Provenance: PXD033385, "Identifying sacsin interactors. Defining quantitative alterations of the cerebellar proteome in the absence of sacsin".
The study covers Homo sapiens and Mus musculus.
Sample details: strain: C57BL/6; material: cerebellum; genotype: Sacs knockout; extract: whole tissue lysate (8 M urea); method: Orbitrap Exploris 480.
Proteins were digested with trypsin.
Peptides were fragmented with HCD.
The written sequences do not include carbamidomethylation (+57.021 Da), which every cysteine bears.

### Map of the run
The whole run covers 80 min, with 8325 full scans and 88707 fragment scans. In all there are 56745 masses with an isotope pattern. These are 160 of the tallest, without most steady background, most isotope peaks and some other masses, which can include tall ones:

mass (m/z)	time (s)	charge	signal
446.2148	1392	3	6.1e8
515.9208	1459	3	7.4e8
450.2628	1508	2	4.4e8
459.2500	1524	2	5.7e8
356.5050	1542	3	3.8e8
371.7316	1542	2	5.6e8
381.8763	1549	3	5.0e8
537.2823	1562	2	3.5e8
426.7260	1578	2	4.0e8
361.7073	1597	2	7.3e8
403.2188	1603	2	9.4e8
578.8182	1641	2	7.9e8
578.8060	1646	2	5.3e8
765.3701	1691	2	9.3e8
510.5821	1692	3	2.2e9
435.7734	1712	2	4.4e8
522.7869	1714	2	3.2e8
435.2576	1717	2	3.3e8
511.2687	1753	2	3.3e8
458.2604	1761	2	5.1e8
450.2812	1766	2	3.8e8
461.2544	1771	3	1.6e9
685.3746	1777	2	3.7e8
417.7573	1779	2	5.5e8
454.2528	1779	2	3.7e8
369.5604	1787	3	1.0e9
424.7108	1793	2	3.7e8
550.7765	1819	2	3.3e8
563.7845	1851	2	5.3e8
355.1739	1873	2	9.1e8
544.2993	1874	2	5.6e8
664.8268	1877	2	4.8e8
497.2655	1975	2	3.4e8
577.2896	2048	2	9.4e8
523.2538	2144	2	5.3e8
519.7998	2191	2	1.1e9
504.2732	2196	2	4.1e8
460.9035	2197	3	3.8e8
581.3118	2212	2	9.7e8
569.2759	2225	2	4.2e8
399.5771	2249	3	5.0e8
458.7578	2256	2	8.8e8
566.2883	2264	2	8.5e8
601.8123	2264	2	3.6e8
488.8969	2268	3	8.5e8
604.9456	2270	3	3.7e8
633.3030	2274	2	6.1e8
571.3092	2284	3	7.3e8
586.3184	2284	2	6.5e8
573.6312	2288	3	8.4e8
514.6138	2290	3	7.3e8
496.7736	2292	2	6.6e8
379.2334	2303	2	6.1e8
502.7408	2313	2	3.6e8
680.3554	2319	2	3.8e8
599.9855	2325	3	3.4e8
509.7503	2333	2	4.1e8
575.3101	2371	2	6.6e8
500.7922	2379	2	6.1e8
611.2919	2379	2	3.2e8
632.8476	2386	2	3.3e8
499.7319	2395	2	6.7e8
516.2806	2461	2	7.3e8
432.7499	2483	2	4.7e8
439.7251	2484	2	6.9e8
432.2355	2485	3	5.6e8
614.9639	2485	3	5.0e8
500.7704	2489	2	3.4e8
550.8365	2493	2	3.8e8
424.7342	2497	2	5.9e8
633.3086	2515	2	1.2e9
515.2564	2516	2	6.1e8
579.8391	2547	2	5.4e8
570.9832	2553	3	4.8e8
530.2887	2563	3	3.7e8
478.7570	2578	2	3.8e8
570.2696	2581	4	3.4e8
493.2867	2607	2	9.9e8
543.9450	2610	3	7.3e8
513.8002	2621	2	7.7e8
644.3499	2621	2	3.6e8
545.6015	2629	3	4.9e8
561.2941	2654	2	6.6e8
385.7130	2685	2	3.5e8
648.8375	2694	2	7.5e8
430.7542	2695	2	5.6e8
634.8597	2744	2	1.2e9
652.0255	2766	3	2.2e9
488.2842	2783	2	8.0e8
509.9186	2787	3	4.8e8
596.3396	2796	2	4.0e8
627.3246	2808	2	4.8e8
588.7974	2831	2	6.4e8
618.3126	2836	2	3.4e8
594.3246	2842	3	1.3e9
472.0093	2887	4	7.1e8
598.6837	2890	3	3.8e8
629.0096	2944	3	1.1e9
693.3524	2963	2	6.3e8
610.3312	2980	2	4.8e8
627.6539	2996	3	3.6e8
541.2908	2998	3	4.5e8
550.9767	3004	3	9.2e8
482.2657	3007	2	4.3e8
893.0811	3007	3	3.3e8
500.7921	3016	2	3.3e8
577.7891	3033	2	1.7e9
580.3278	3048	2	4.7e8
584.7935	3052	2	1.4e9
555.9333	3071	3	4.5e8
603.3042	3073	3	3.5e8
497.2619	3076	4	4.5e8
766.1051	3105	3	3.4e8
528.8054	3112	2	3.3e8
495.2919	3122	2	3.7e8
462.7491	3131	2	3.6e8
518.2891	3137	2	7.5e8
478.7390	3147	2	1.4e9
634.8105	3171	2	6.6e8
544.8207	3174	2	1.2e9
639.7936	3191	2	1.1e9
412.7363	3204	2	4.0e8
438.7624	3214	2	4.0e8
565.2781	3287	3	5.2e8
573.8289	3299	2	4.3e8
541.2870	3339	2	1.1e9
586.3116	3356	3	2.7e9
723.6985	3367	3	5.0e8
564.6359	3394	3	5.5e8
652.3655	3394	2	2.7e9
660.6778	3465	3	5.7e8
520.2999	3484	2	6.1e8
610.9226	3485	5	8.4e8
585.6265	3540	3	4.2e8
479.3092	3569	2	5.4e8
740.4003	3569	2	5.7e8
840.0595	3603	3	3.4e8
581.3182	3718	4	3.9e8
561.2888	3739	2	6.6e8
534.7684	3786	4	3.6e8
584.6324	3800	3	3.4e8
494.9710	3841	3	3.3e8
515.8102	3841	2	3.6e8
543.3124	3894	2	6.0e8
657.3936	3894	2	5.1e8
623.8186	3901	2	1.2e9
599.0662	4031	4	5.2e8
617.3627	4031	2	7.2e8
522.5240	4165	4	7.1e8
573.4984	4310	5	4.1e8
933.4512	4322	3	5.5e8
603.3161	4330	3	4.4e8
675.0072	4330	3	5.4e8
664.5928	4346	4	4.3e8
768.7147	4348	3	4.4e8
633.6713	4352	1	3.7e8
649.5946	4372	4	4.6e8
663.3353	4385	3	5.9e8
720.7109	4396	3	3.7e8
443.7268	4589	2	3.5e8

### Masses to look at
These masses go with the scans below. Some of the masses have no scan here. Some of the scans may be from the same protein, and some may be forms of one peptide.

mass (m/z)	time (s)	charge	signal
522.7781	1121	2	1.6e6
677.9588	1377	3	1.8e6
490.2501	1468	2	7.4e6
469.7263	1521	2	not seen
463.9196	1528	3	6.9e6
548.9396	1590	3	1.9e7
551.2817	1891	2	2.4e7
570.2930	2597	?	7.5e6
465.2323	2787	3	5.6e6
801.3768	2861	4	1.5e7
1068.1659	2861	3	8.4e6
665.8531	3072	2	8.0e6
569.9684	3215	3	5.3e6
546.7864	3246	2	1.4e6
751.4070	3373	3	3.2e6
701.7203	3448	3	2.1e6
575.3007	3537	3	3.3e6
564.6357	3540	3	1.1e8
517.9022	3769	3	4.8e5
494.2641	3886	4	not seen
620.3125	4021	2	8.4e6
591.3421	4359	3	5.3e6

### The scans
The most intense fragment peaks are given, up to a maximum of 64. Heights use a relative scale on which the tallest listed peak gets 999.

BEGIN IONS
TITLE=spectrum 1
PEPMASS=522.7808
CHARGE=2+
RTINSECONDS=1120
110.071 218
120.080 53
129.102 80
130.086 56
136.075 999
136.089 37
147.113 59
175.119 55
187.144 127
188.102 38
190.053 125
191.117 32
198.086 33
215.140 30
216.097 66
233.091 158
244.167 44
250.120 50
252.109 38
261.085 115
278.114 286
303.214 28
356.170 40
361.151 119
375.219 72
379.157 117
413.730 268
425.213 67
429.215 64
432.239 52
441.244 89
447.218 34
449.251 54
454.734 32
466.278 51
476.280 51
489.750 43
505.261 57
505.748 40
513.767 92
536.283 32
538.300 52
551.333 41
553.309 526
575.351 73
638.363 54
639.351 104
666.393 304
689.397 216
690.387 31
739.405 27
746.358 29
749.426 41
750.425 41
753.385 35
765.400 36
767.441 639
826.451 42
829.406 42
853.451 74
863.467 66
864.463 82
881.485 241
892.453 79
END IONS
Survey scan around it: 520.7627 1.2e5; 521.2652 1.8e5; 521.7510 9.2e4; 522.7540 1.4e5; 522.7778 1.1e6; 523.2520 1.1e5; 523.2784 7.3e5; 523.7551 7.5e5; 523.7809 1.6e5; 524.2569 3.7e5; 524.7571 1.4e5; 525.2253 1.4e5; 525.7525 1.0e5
Peaks accounted for: y1-H2O 129.102 | y1-NH3 130.086 | imm. Y 136.075 | y1 147.113 | internal TI-CO 187.144 | internal NT-CO 188.102 | internal NT-H2O 198.086 | internal TI 215.140 | internal NT 216.097 | a2 250.120 | b2-NH3 261.085 | b2 278.114 | y2 303.214 | b3-H2O 361.151 | y6-H2O 2+ 375.219 | b3 379.157 | y7-H2O 2+ 432.239 | y7 2+ 441.244 | y3-NH3 449.251 | y3 466.278 | parent-H2O 2+ 513.767 | y4-NH3 536.283 | y4 553.309 | y5 666.393 | y6-H2O 749.426 | y6 767.441 | y7-H2O 863.467 | y7-NH3 864.463 | y7 881.485
Best hit: YNTISYRK
Confidence in the match: 90%
Not ruled out: none close

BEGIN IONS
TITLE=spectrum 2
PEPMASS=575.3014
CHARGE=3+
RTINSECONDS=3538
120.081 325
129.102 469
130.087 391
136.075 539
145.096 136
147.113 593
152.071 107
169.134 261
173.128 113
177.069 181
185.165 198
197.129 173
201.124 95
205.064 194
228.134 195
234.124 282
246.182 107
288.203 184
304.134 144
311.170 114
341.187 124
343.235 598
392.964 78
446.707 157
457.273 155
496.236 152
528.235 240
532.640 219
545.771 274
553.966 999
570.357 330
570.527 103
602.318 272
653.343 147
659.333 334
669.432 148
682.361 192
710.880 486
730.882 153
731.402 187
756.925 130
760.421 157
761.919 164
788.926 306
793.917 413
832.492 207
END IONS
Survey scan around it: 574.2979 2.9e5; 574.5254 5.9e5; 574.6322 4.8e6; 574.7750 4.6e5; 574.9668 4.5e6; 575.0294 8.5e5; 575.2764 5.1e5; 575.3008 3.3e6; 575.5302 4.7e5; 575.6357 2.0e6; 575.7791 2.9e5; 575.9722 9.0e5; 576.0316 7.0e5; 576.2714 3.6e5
Peaks accounted for: y1-H2O 129.102 | y1-NH3 130.087 | imm. Y 136.075 | y1 147.113 | internal PV-CO 169.134 | a2 177.069 | internal PV 197.129 | b2 205.064 | internal LN 228.134 | y2 246.182 | b3 304.134 | internal NPV 311.170 | y3 343.235 | b8 2+ 446.707 | y4 457.273 | b9 2+ 528.235 | parent-CH4SO 3+ 553.966 | y5 570.357 | y6 669.432 | y11 2+ 682.361 | y12 2+ 710.880 | y14-CH4SO 2+ 756.925 | y13 2+ 760.421 | y14 2+ 788.926 | y7 832.492
Best hit: M(+15.99)GVGRLDM(+15.99)YVLNPVK
Confidence in the match: 98%
Not ruled out: none close

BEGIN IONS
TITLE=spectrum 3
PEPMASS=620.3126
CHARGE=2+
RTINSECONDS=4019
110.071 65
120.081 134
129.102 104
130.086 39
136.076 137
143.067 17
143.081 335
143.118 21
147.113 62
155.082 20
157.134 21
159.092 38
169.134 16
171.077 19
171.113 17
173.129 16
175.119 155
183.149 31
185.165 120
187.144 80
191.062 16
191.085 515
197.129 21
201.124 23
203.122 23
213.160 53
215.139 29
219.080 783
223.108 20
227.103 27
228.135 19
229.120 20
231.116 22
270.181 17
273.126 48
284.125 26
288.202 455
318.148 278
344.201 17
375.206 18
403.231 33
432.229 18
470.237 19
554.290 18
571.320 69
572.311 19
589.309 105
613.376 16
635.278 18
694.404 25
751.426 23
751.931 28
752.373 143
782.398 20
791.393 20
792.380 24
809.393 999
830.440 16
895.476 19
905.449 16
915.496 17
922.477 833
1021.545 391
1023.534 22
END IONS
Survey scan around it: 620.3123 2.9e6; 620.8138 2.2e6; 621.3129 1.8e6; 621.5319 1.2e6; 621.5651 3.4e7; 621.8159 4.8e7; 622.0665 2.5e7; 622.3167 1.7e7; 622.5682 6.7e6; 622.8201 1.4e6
Peaks accounted for: imm. Y 136.076 | internal LG-CO 143.118 | imm. W 159.092 | internal LG 171.113 | y1 175.119 | internal VL-CO 185.165 | a2 191.085 | internal DI-CO 201.124 | internal MV-CO 203.122 | internal VL 213.160 | b2 219.080 | internal DI 229.120 | internal MV 231.116 | internal VLG 270.181 | y2 288.202 | b3 318.148 | internal MVL 344.201 | y3 403.231 | y4 589.309 | y5 752.373 | y6 809.393 | y7-NH3 905.449 | y7 922.477 | y8 1021.545
Best hit: SMVLGYWDIR
Confidence in the match: 99%
Not ruled out: none close

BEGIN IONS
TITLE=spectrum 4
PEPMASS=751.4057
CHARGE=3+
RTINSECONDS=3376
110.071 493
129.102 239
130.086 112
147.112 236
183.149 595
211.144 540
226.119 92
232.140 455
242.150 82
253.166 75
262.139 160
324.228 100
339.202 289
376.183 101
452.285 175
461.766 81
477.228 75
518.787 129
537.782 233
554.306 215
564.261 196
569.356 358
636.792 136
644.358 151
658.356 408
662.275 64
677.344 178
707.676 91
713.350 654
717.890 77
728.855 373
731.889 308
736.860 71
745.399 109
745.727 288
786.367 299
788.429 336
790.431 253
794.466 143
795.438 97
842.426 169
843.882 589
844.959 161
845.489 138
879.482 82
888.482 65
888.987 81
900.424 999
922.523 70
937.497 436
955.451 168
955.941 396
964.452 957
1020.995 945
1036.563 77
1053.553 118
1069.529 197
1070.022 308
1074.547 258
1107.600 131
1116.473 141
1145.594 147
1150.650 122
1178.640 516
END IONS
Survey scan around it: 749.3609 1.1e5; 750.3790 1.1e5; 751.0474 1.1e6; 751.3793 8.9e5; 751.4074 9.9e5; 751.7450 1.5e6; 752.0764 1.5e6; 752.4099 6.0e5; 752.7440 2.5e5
Peaks accounted for: imm. H 110.071 | y1-H2O 129.102 | y1-NH3 130.086 | y1 147.112 | internal LP-CO 183.149 | internal LP 211.144 | internal PQ 226.119 | b2-NH3 253.166 | y2 262.139 | internal LPQ 339.202 | y3 376.183 | b7 2+ 461.766 | y4 477.228 | b8 2+ 518.787 | y9 2+ 537.782 | b9 2+ 554.306 | y5 564.261 | b4 569.356 | b11 2+ 658.356 | y6 677.344 | b12 2+ 731.889 | parent-H2O 3+ 745.399 | parent-NH3 3+ 745.727 | b13 2+ 788.429 | y7 790.431 | b6 794.466 | y15 2+ 842.426 | b15-H2O 2+ 879.482 | b15 2+ 888.482 | b15 2+ iso1 888.987 | b7 922.523 | y8 937.497 | b8 1036.563 | b18 2+ 1053.553 | y9 1074.547 | b9 1107.600 | y10 1145.594 | a10 1150.650 | b10 1178.640
Best hit: IRWLPQQNAAHFLLSTNDK
Confidence in the match: 90%
Not ruled out: none close

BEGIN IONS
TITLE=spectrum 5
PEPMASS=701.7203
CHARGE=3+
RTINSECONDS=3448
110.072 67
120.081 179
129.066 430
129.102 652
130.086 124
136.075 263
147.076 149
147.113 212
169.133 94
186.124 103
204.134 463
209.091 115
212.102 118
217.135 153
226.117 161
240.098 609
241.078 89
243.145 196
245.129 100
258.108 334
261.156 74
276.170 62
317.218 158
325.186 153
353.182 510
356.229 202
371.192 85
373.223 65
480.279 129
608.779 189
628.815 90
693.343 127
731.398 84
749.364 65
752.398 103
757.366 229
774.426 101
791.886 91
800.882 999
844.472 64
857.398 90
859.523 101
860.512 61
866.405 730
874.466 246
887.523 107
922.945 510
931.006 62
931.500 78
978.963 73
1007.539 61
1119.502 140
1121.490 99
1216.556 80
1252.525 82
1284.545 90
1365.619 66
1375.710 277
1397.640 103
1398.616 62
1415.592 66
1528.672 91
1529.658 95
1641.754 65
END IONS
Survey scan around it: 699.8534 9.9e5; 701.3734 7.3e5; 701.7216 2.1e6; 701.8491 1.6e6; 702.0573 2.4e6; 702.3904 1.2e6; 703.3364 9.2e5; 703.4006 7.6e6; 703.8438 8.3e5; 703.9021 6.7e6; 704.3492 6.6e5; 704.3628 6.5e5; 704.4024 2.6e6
Peaks accounted for: imm. F 120.081 | y1-H2O 129.102 | y1-NH3 130.086 | imm. Y 136.075 | y1 147.113 | b2-NH3 226.117 | b2 243.145 | y2 261.156 | b3 356.229 | y6 731.398 | y13 2+ 752.398 | y7 844.472 | y15 2+ 874.466 | y16 2+ 931.006 | y16 2+ iso1 931.500 | y8 1007.539 | y12 1375.710
Best hit: NKIPFKPDGVYIEEVLNK
Confidence in the match: 99%
Not ruled out: none close

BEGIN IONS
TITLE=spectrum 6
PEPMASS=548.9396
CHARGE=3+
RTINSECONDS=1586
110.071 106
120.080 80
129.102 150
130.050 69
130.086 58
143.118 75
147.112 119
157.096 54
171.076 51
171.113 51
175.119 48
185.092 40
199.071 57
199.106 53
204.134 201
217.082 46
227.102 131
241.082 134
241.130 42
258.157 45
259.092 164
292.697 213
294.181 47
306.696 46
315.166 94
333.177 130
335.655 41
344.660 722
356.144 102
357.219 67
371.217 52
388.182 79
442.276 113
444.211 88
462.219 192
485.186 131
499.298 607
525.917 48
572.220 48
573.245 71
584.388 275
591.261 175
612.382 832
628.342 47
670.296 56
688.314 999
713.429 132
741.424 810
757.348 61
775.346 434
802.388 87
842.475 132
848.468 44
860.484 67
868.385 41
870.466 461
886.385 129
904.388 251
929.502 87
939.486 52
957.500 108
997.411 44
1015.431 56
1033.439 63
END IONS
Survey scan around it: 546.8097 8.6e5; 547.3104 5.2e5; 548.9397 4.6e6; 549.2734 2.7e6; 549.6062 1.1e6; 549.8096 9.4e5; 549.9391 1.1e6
Peaks accounted for: y1-H2O 129.102 | y1-NH3 130.086 | internal LG-CO 143.118 | y1 147.112 | internal SP-CO 157.096 | internal LG 171.113 | internal SP 185.092 | internal ES-H2O 199.071 | internal PE-CO 199.106 | y2 204.134 | internal ES 217.082 | internal PE 227.102 | internal EE-H2O 241.082 | b2-NH3 241.130 | b2 258.157 | internal EE 259.092 | b6 2+ 306.696 | y3-H2O 315.166 | y3 333.177 | y6-H2O 2+ 335.655 | y6 2+ 344.660 | internal PEE 356.144 | b7 2+ 371.217 | b4 442.276 | y4-H2O 444.211 | y4 462.219 | internal PEEE 485.186 | b5 499.298 | y5-H2O 573.245 | a6 584.388 | y5 591.261 | b6 612.382 | y6 688.314 | a7 713.429 | b7 741.424 | y7 775.346 | a8 842.475 | b8 870.466 | y8-H2O 886.385 | y8 904.388 | a9 929.502 | b9-H2O 939.486 | b9 957.500 | y9 1033.439
Best hit: TRALGLEESPEEEGK
Confidence in the match: 99%
Not ruled out: none close

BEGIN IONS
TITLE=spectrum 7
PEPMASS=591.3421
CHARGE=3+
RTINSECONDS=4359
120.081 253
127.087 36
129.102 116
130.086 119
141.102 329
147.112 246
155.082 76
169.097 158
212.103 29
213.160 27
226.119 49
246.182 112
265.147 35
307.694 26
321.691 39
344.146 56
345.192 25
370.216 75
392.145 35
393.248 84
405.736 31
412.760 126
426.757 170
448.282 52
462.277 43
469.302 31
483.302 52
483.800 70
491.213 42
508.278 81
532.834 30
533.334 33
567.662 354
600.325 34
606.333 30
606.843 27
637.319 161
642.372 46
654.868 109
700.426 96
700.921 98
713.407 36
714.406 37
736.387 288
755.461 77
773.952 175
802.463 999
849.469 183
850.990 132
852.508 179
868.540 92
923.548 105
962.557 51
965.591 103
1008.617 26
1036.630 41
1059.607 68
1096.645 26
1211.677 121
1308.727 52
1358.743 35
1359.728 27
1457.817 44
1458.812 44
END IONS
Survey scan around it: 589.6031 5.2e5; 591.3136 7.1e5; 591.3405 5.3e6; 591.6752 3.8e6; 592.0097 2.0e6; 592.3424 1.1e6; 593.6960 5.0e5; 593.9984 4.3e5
Peaks accounted for: imm. F 120.081 | internal PG-CO 127.087 | y1-H2O 129.102 | y1-NH3 130.086 | a2 141.102 | y1 147.112 | internal PG 155.082 | b2 169.097 | internal IV 213.160 | b3 226.119 | y2 246.182 | internal VED 344.146 | internal EDF 392.145 | y3 393.248 | b8 2+ 405.736 | b9 2+ 462.277 | internal VEDF 491.213 | y4 508.278 | y15 3+ 567.662 | b6 600.325 | y5 637.319 | internal PGFARL 642.372 | y12 2+ 700.426 | y12 2+ iso1 700.921 | b7 713.407 | y6 736.387 | y13 2+ 773.952 | y14 2+ 802.463 | y7 849.469 | y15 2+ 850.990 | b9 923.548 | y8 962.557 | b10 1036.630 | y9 1059.607
Best hit: APGFARLPLIVEDFVK
Confidence in the match: 99%
Not ruled out: none close

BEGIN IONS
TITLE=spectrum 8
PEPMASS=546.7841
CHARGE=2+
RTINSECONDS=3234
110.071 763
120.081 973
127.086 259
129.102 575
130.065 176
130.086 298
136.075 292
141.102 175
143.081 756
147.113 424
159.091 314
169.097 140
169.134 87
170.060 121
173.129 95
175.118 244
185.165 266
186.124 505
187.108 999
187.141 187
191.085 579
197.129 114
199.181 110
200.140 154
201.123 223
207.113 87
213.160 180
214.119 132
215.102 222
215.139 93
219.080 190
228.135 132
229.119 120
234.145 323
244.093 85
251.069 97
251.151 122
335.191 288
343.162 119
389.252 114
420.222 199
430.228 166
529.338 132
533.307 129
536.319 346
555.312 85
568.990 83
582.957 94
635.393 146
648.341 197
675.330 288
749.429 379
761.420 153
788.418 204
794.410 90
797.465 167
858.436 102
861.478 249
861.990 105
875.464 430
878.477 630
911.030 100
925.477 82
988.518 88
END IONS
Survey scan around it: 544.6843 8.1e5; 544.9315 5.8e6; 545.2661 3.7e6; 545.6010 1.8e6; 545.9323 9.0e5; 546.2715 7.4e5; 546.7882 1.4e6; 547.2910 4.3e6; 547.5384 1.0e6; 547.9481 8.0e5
Peaks accounted for: imm. F 120.081 | y1 175.118 | a2 187.108 | b2 215.102 | internal VEN 343.162 | y3 389.252 | y4 536.319 | y5 635.393 | y6 749.429 | y7 878.477
Best hit: DVENVFTIR
Confidence in the match: 90%
Not ruled out: none close
Another precursor seems to contribute: NVLLHQAGEIWHISASPADK (4+), giving y1 147.113 | b2 214.119 | y4 430.228 | y7 675.330 | y8 788.418 | y9 925.477

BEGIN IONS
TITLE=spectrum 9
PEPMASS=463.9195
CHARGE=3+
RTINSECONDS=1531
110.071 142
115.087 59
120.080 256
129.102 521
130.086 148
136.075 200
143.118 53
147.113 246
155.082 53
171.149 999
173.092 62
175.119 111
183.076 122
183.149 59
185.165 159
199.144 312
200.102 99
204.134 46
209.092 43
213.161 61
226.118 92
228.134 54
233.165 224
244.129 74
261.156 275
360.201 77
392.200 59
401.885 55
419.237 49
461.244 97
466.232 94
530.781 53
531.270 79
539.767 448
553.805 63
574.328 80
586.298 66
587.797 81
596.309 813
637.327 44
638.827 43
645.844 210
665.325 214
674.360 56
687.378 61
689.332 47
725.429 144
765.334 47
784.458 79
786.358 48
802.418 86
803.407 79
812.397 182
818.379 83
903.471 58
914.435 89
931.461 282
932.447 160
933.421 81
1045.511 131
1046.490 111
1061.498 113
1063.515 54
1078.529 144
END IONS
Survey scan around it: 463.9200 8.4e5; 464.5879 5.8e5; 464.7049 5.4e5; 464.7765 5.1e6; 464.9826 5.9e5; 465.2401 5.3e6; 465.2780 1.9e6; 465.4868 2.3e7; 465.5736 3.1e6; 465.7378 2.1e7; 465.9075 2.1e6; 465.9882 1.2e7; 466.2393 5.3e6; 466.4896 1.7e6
Peaks accounted for: imm. F 120.080 | y1-H2O 129.102 | y1-NH3 130.086 | y1 147.113 | a2 171.149 | internal VI-CO 185.165 | b2 199.144 | internal VI 213.161 | y2-NH3 244.129 | y2 261.156 | y7 2+ 466.232 | y8 2+ 539.767 | y9-NH3 2+ 587.797 | y9 2+ 596.309 | y10-NH3 2+ 637.327 | y10 2+ 645.844 | y6 803.407 | y7-NH3 914.435 | y7 931.461 | y8-NH3 1061.498 | y8 1078.529
Best hit: VVIFQREQENK
Confidence in the match: 98%
Not ruled out: none close

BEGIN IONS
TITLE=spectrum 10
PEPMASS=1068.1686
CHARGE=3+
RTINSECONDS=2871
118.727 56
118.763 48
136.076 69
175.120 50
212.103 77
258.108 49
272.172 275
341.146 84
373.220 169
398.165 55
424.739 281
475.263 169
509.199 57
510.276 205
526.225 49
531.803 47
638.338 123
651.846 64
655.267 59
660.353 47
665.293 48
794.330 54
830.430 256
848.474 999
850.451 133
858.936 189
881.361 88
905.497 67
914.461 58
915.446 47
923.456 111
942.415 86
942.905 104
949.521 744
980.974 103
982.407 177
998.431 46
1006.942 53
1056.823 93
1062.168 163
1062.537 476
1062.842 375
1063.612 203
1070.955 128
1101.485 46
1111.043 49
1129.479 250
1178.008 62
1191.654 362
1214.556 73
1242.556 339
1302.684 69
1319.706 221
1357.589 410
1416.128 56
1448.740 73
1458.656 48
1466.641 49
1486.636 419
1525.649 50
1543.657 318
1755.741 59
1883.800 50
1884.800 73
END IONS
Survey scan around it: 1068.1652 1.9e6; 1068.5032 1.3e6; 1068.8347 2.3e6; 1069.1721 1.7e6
Peaks accounted for: imm. Y 136.076 | y1 175.120 | internal PN 212.103 | internal EQ 258.108 | y2 272.172 | internal PNE 341.146 | y3 373.220 | internal EGPN 398.165 | y7 2+ 424.739 | y8 2+ 475.263 | y4 510.276 | y9 2+ 531.803 | y5 638.338 | y11-NH3 2+ 651.846 | y11 2+ 660.353 | b5 665.293 | b6 794.330 | y14 2+ 830.430 | y7 848.474 | y15 2+ 858.936 | b7 881.361 | y16-H2O 2+ 914.461 | y16 2+ 923.456 | b16 2+ 942.415 | y8 949.521 | y17 2+ 980.974 | b8 982.407 | parent-H2O 3+ 1062.168 | b18 2+ 1070.955 | a9 1101.485 | y19 2+ 1111.043 | b9 1129.479 | b20 2+ 1178.008 | y10 1191.654 | b10 1242.556 | y11-NH3 1302.684 | y11 1319.706 | b11 1357.589 | y12 1448.740 | b12 1486.636 | b13-H2O 1525.649 | b13 1543.657 | b16 1883.800 | b16 iso1 1884.800
Best hit: YSEERESTFLDEGPNEQEITPLQHTPR
Confidence in the match: 99%
Not ruled out: none close

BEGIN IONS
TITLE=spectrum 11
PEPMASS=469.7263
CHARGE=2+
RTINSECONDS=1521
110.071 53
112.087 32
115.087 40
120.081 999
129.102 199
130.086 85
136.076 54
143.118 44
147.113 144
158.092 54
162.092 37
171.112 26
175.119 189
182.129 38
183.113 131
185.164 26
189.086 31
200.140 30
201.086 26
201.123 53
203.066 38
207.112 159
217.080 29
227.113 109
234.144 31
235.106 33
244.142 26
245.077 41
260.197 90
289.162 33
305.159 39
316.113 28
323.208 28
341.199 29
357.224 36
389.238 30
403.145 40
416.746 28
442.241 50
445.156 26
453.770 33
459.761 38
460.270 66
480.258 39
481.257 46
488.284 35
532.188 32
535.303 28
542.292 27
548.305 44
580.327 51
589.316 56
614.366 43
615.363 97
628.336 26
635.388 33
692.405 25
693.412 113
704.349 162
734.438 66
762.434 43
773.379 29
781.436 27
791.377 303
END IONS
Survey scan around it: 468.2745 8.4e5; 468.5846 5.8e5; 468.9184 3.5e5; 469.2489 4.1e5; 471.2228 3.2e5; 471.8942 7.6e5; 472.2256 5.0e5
Peaks accounted for: imm. F 120.081 | y1-H2O 129.102 | y1-NH3 130.086 | y1 147.113 | internal EA 201.086 | internal SD 203.066 | a2 207.112 | internal DE-CO 217.080 | b2 235.106 | internal DE 245.077 | y2 260.197 | internal DEA 316.113 | y3 389.238 | internal SDEA 403.145 | internal DEAE 445.156 | y4 460.270 | y5 589.316 | y6 704.349 | y7 791.377
Best hit: FSDEAELK
Confidence in the match: 99%
Not ruled out: none close

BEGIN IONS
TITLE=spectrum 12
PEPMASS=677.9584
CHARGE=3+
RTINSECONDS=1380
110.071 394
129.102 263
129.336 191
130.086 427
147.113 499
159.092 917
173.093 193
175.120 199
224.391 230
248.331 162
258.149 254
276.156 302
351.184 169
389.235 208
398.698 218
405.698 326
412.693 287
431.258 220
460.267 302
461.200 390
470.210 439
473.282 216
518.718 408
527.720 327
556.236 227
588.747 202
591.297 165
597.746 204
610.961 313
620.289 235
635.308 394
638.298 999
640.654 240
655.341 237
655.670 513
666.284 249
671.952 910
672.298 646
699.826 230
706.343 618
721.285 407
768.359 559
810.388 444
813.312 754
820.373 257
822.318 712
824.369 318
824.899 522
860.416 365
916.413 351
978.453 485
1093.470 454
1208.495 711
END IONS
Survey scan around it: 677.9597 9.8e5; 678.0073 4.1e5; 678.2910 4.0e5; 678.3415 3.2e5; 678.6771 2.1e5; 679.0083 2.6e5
Peaks accounted for: imm. H 110.071 | y1-H2O 129.102 | y1-NH3 130.086 | y1 147.113 | imm. W 159.092 | a2 173.093 | y2-H2O 258.149 | y2 276.156 | y3 389.235 | b7 2+ 412.693 | b8-H2O 2+ 461.200 | b8 2+ 470.210 | b9-H2O 2+ 518.718 | b9 2+ 527.720 | b10 2+ 556.236 | y5 591.297 | b11-H2O 2+ 597.746 | b6-H2O 620.289 | b6 638.298 | parent-H2O 3+ 671.952 | b13 2+ 721.285 | b15-H2O 2+ 813.312 | y7 820.373 | b15 2+ 822.318 | b7 824.369 | y16 2+ 916.413 | y9 978.453 | y10 1093.470 | y11 1208.495
Best hit: EAGRSHWDDGTNDSDLEK
Confidence in the match: 99%
Not ruled out: none close

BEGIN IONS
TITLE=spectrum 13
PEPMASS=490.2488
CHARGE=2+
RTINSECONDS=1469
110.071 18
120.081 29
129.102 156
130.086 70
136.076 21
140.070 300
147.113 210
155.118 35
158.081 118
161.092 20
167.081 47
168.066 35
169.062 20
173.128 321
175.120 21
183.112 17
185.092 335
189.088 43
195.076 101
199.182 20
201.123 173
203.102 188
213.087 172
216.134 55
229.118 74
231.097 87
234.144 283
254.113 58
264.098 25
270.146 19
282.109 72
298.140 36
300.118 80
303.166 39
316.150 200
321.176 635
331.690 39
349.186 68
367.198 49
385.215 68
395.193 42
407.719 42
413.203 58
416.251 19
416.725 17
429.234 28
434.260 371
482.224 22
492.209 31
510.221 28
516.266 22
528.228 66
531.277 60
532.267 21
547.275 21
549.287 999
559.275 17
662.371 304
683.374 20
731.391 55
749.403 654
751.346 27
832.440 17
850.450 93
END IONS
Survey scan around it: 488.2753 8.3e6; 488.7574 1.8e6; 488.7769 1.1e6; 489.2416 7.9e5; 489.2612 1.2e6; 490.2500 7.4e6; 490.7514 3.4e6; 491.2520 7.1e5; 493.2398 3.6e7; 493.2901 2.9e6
Peaks accounted for: y1-H2O 129.102 | y1-NH3 130.086 | y1 147.113 | internal TS-CO 161.092 | internal SL-CO 173.128 | internal SL-H2O 183.112 | internal TS 189.088 | internal SL 201.123 | a2 203.102 | b2-H2O 213.087 | y2-H2O 216.134 | internal LD 229.118 | b2 231.097 | y2 234.144 | internal SLD-H2O 298.140 | b3-H2O 300.118 | y3-H2O 303.166 | internal SLD 316.150 | y3 321.176 | y6 2+ 331.690 | b4-H2O 413.203 | y4-H2O 416.251 | y8-H2O 2+ 416.725 | internal SLDI 429.234 | y4 434.260 | b5-H2O 528.228 | y5-H2O 531.277 | y5 549.287 | y6 662.371 | y7-H2O 731.391 | y7 749.403 | y8-H2O 832.440 | y8 850.450
Best hit: ETSLDISSK
Confidence in the match: 99%
Not ruled out: none close

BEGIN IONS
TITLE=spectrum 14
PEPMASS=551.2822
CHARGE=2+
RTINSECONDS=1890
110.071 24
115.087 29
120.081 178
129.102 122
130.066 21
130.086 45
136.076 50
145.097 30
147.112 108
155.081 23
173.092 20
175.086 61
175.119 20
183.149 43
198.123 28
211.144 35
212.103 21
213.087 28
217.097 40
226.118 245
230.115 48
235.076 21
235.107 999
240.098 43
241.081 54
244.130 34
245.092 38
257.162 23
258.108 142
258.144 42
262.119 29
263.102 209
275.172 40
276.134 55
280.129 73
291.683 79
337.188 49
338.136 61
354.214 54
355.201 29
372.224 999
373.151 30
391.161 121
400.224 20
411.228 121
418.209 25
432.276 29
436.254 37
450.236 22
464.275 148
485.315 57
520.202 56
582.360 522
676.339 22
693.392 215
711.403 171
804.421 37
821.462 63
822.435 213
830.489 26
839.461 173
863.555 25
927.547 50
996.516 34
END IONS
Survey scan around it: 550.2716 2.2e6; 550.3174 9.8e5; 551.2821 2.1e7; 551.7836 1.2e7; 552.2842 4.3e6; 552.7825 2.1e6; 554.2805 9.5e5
Peaks accounted for: imm. F 120.081 | y1-H2O 129.102 | y1-NH3 130.086 | y1 147.112 | internal PL-CO 183.149 | internal PQ-CO 198.123 | internal PL 211.144 | internal PQ 226.118 | internal QE-CO 230.115 | a2 235.107 | internal QE-H2O 240.098 | b2-H2O 245.092 | y2-H2O 257.162 | internal QE 258.108 | y2-NH3 258.144 | b2 263.102 | y2 275.172 | internal FQ 276.134 | y5 2+ 291.683 | y3-H2O 354.214 | y3-NH3 355.201 | y3 372.224 | b3-H2O 373.151 | b3 391.161 | y7-H2O 2+ 411.228 | internal PLPQ 436.254 | b4 520.202 | y5 582.360 | y6-H2O 693.392 | y6 711.403 | y7-NH3 822.435 | y7 839.461
Best hit: DFQEPLPQK
Confidence in the match: 99%
Not ruled out: none close

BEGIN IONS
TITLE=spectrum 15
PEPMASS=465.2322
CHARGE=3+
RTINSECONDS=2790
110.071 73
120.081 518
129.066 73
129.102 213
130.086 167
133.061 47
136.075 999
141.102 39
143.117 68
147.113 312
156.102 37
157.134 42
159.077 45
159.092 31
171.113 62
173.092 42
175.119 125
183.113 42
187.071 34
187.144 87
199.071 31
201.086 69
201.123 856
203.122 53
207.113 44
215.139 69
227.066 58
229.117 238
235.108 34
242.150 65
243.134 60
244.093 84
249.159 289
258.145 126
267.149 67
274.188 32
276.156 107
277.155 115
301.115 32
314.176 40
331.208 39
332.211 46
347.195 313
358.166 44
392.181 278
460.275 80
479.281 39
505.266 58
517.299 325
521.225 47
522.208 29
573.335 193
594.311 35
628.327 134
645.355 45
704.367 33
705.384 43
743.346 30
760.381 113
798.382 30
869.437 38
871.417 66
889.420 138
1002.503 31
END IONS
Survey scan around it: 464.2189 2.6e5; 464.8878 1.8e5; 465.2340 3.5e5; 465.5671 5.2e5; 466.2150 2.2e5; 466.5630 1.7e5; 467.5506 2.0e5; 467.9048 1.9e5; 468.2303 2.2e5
Peaks accounted for: y1-H2O 129.102 | y1-NH3 130.086 | imm. Y 136.075 | internal GL-CO 143.117 | y1 147.113 | internal GL 171.113 | internal AE-CO 173.092 | internal AE 201.086 | a2 201.123 | internal LE-CO 215.139 | b2 229.117 | internal GLA 242.150 | internal LE 243.134 | internal DQ 244.093 | internal LY-CO 249.159 | y2-H2O 258.145 | y2 276.156 | internal LY 277.155 | internal DQG 301.115 | y6-H2O 2+ 314.176 | y3 347.195 | b3 392.181 | y4 460.275 | b4 505.266 | y5 517.299 | internal YLED 521.225 | y6-NH3 628.327 | y6 645.355 | y7-NH3 743.346 | y7 760.381 | y8-H2O 871.417 | y8 889.420 | y9 1002.503
Best hit: DLYLEDQGLAEK
Confidence in the match: 99%
Not ruled out: none close

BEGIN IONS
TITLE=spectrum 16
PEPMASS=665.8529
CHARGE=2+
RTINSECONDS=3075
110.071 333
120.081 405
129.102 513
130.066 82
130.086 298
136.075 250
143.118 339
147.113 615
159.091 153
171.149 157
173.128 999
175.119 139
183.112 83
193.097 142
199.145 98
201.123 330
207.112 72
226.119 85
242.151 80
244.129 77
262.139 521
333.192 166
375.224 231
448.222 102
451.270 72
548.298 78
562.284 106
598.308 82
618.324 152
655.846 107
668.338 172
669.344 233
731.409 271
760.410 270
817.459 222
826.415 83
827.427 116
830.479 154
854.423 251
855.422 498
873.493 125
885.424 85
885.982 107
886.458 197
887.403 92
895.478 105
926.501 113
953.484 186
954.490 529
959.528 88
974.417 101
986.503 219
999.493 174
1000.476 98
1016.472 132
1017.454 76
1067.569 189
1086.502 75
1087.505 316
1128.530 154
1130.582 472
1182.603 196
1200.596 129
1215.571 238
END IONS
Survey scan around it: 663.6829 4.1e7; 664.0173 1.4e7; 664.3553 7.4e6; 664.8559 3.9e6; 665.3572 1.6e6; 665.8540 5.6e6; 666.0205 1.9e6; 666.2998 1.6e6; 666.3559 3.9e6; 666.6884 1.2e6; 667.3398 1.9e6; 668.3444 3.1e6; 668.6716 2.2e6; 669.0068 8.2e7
Peaks accounted for: y1-H2O 129.102 | y1-NH3 130.086 | y1 147.113 | imm. W 159.091 | a2 173.128 | b2-H2O 183.112 | b2 201.123 | y2 333.192 | y3 448.222 | y5 618.324 | y6 731.409 | y7 830.479 | y8 959.528 | y10 1130.582
Best hit: TVGNEVIAVDWK
Confidence in the match: 99%
Not ruled out: none close

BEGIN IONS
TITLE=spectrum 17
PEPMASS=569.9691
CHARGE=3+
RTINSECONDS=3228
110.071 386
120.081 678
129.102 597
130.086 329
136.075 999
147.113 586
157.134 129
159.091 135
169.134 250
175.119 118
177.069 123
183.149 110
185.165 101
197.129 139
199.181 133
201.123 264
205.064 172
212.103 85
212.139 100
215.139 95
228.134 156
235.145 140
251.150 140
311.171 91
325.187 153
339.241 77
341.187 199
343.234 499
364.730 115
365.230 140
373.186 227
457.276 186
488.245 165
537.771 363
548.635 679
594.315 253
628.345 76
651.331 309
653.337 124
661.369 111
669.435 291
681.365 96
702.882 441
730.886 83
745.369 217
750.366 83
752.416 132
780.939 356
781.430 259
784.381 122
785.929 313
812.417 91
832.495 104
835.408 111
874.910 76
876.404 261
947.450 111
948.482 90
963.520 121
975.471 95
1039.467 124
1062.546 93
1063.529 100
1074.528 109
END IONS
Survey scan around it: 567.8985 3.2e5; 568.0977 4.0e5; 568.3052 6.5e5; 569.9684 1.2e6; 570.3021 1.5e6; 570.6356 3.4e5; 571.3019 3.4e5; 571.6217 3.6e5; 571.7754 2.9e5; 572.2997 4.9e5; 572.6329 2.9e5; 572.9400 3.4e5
Compared with scan 2, the neutral mass is about 16.00 Da lighter. Shared peaks include that scan's b2, y1, y3, y4, y6 and y7. Moved by the same mass, divided by the ion's charge: that scan's y12 2+ to 702.882, y13 2+ to 752.416, y14 2+ to 780.939.
Peaks accounted for: y1-H2O 129.102 | y1-NH3 130.086 | imm. Y 136.075 | y1 147.113 | a2 177.069 | b2 205.064 | internal NPV 311.171 | internal LNP 325.187 | y3 343.234 | b7 2+ 373.186 | y4 457.276 | parent-CH4SO 3+ 548.635 | y6 669.435 | b7-CH4SO 681.365 | y12 2+ 702.882 | b7 745.369 | y13 2+ 752.416 | y14 2+ 780.939 | y7 832.495 | b8 876.404 | y8 963.520 | b9-CH4SO 975.471 | b9 1039.467
Best hit: M(+15.99)GVGRLDMYVLNPVK
Confidence in the match: 99%
Not ruled out: none close

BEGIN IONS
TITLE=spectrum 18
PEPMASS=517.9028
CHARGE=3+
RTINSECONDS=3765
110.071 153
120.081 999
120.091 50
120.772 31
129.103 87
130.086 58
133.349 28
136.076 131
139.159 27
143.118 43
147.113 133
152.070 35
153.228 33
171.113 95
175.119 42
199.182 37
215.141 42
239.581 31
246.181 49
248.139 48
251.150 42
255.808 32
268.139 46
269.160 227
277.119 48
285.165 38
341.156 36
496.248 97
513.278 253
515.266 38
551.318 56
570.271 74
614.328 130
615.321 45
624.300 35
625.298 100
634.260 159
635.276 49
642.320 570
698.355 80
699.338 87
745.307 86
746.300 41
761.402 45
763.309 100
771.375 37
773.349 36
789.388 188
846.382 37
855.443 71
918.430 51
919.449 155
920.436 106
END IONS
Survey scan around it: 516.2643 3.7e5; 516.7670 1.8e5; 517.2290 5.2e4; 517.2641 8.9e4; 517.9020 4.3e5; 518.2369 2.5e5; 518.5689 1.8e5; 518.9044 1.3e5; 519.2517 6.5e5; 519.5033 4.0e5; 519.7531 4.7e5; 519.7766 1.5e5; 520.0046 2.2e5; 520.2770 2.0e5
Peaks accounted for: imm. H 110.071 | imm. F 120.081 | b4-H2O 2+ 248.139 | y2-H2O 251.150 | b2-NH3 268.139 | y2 269.160 | internal EF 277.119 | b2 285.165 | b4-NH3 496.248 | b4 513.278 | y5-CH4SO 570.271 | a5 614.328 | b5-NH3 625.298 | b5 642.320 | y6-H2O 745.307 | y6 763.309 | b6-H2O 771.375 | b6 789.388 | y7-CH4SO 846.382 | b7 918.430
Best hit: QRIDEFESMM(+15.99)HL
Confidence in the match: 55%
Not ruled out: QRIDEFESM(+15.99)MHL 45%

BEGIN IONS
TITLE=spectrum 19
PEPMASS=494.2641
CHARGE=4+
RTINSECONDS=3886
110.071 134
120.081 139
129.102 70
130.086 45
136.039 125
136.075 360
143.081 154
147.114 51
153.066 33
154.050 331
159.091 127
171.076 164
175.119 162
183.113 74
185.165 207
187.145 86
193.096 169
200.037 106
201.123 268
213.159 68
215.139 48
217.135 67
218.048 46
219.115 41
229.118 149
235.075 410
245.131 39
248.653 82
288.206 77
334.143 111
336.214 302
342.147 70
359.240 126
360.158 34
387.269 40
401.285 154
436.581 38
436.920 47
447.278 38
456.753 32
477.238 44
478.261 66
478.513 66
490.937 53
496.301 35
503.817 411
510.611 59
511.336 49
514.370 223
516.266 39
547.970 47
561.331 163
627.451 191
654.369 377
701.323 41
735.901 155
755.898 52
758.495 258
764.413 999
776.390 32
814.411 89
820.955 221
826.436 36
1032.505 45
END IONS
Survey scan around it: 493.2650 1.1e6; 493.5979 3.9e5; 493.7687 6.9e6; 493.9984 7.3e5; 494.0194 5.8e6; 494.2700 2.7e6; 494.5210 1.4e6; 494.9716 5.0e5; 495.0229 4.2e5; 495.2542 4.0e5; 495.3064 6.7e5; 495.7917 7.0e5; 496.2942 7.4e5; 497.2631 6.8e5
Peaks accounted for: imm. H 110.071 | imm. Y 136.075 | imm. W 159.091 | b2-CH4SO 171.076 | y1 175.119 | internal VL-CO 185.165 | internal DI-CO 201.123 | internal VL 213.159 | internal DI 229.118 | b2 235.075 | y4 2+ 248.653 | y2 288.206 | b3 334.143 | y9 3+ 336.214 | y3 359.240 | y11 3+ 436.581 | y8 2+ 447.278 | y12 3+ 490.937 | y4 496.301 | y9 2+ 503.817 | y10 2+ 561.331 | y11 2+ 654.369 | y12 2+ 735.901 | y13-NH3 2+ 755.898 | y13 2+ 764.413 | y14 2+ 820.955
Best hit: SM(+15.99)VLGYWDIRGLAHAIR
Confidence in the match: 99%
Not ruled out: none close

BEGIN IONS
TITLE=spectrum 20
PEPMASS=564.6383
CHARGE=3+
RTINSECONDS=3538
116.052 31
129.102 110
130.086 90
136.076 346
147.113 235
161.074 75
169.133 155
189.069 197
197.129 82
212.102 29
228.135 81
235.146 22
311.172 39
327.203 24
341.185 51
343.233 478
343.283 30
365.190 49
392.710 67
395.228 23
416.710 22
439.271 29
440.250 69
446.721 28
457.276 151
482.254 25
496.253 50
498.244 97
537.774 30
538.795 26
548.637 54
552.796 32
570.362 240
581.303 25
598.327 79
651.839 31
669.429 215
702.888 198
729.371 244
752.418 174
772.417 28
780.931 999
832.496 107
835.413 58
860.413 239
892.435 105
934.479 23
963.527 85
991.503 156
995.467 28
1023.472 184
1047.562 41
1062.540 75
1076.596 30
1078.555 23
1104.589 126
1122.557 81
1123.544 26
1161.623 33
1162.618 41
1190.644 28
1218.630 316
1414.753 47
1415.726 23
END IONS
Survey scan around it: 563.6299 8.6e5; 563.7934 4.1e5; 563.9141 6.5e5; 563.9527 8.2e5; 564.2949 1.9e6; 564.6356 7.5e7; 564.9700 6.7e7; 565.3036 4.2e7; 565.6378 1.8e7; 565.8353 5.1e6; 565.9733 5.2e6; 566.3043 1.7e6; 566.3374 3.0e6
Against scan 17, the neutral mass is about 15.99 Da lighter. Shared peaks include scan 17's y3, y4, y6, y7, y8, y12 2+, y13 2+ and y14 2+. Shifted by that mass, divided by the ion's charge: scan 17's b2 to 189.069, b7 to 729.371, b7 2+ to 365.190, b8 to 860.413, b9 to 1023.472.
Peaks accounted for: y1-H2O 129.102 | y1-NH3 130.086 | imm. Y 136.076 | y1 147.113 | a2 161.074 | internal PV-CO 169.133 | b2 189.069 | internal PV 197.129 | internal NP 212.102 | internal LN 228.135 | internal NPV 311.172 | internal VLN 327.203 | y3 343.233 | b7 2+ 365.190 | y4-NH3 440.250 | y4 457.276 | y5 570.362 | y6 669.429 | y12 2+ 702.888 | b7 729.371 | y13 2+ 752.418 | y14-NH3 2+ 772.417 | y14 2+ 780.931 | y7 832.496 | b8 860.413 | y8 963.527 | b9 1023.472 | y9 1078.555 | b10 1122.557
Best hit: MGVGRLDMYVLNPVK
Confidence in the match: 99%
Not ruled out: none close

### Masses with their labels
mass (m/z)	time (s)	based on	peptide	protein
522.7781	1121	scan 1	YNTISYRK	Ermn
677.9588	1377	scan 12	EAGRSHWDDGTNDSDLEK	Map1a
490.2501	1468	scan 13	ETSLDISSK	Map1a
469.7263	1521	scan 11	FSDEAELK	Neo1
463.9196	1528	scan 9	VVIFQREQENK	Ppp2r2d
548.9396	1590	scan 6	TRALGLEESPEEEGK	Map1a
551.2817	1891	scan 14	DFQEPLPQK	Map1a
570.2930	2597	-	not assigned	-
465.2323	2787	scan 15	DLYLEDQGLAEK	Map1a
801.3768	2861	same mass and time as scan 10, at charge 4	YSEERESTFLDEGPNEQEITPLQHTPR	Map1a
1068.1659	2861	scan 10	YSEERESTFLDEGPNEQEITPLQHTPR	Map1a
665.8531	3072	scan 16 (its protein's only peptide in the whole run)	TVGNEVIAVDWK	Fam131b (or a close relative) (rests on one peptide)
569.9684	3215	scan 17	M(+15.99)GVGRLDMYVLNPVK	Map1a
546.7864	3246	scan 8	DVENVFTIR	Aifm3
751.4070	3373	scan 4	IRWLPQQNAAHFLLSTNDK	Ppp2r2d
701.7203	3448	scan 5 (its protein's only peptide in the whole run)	NKIPFKPDGVYIEEVLNK	Ogfrl1 (rests on one peptide)
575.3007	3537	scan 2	M(+15.99)GVGRLDM(+15.99)YVLNPVK	Map1a
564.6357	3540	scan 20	MGVGRLDMYVLNPVK	Map1a
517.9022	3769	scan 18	QRIDEFESMM(+15.99)HL (site uncertain)	Ermn
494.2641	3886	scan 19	SM(+15.99)VLGYWDIRGLAHAIR	Gstm5 (or a close relative)
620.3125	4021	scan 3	SMVLGYWDIR	Gstm5 (or a close relative)
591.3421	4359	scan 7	APGFARLPLIVEDFVK	Gatd1

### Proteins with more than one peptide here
- Scans 1 and 18: 2 peptides of Ermin (Ermn, Q5EBJ4). These scans cover residues 255-262 and 270-281 of its 281 residues.
- Scans 2, 6, 10, 12, 13, 14, 15, 17 and 20: 7 peptides of Microtubule-associated protein 1A (Map1a, Q9QYR6). These scans cover residues 193-207, 1194-1202, 1419-1430, 1598-1612, 1693-1719, 1728-1736 and 2069-2086 of its 2776 residues.
- Scans 3 and 19: 2 peptides of Glutathione S-transferase Mu 5 (Gstm5, P48774). These scans cover residues 5-21 of its 224 residues. Each could also come from a close relative.
- Scans 4 and 9: 2 peptides of Serine/threonine-protein phosphatase 2A 55 kDa regulatory subunit B delta isoform (Ppp2r2d, Q925E7). These scans cover residues 58-68 and 105-123 of its 453 residues.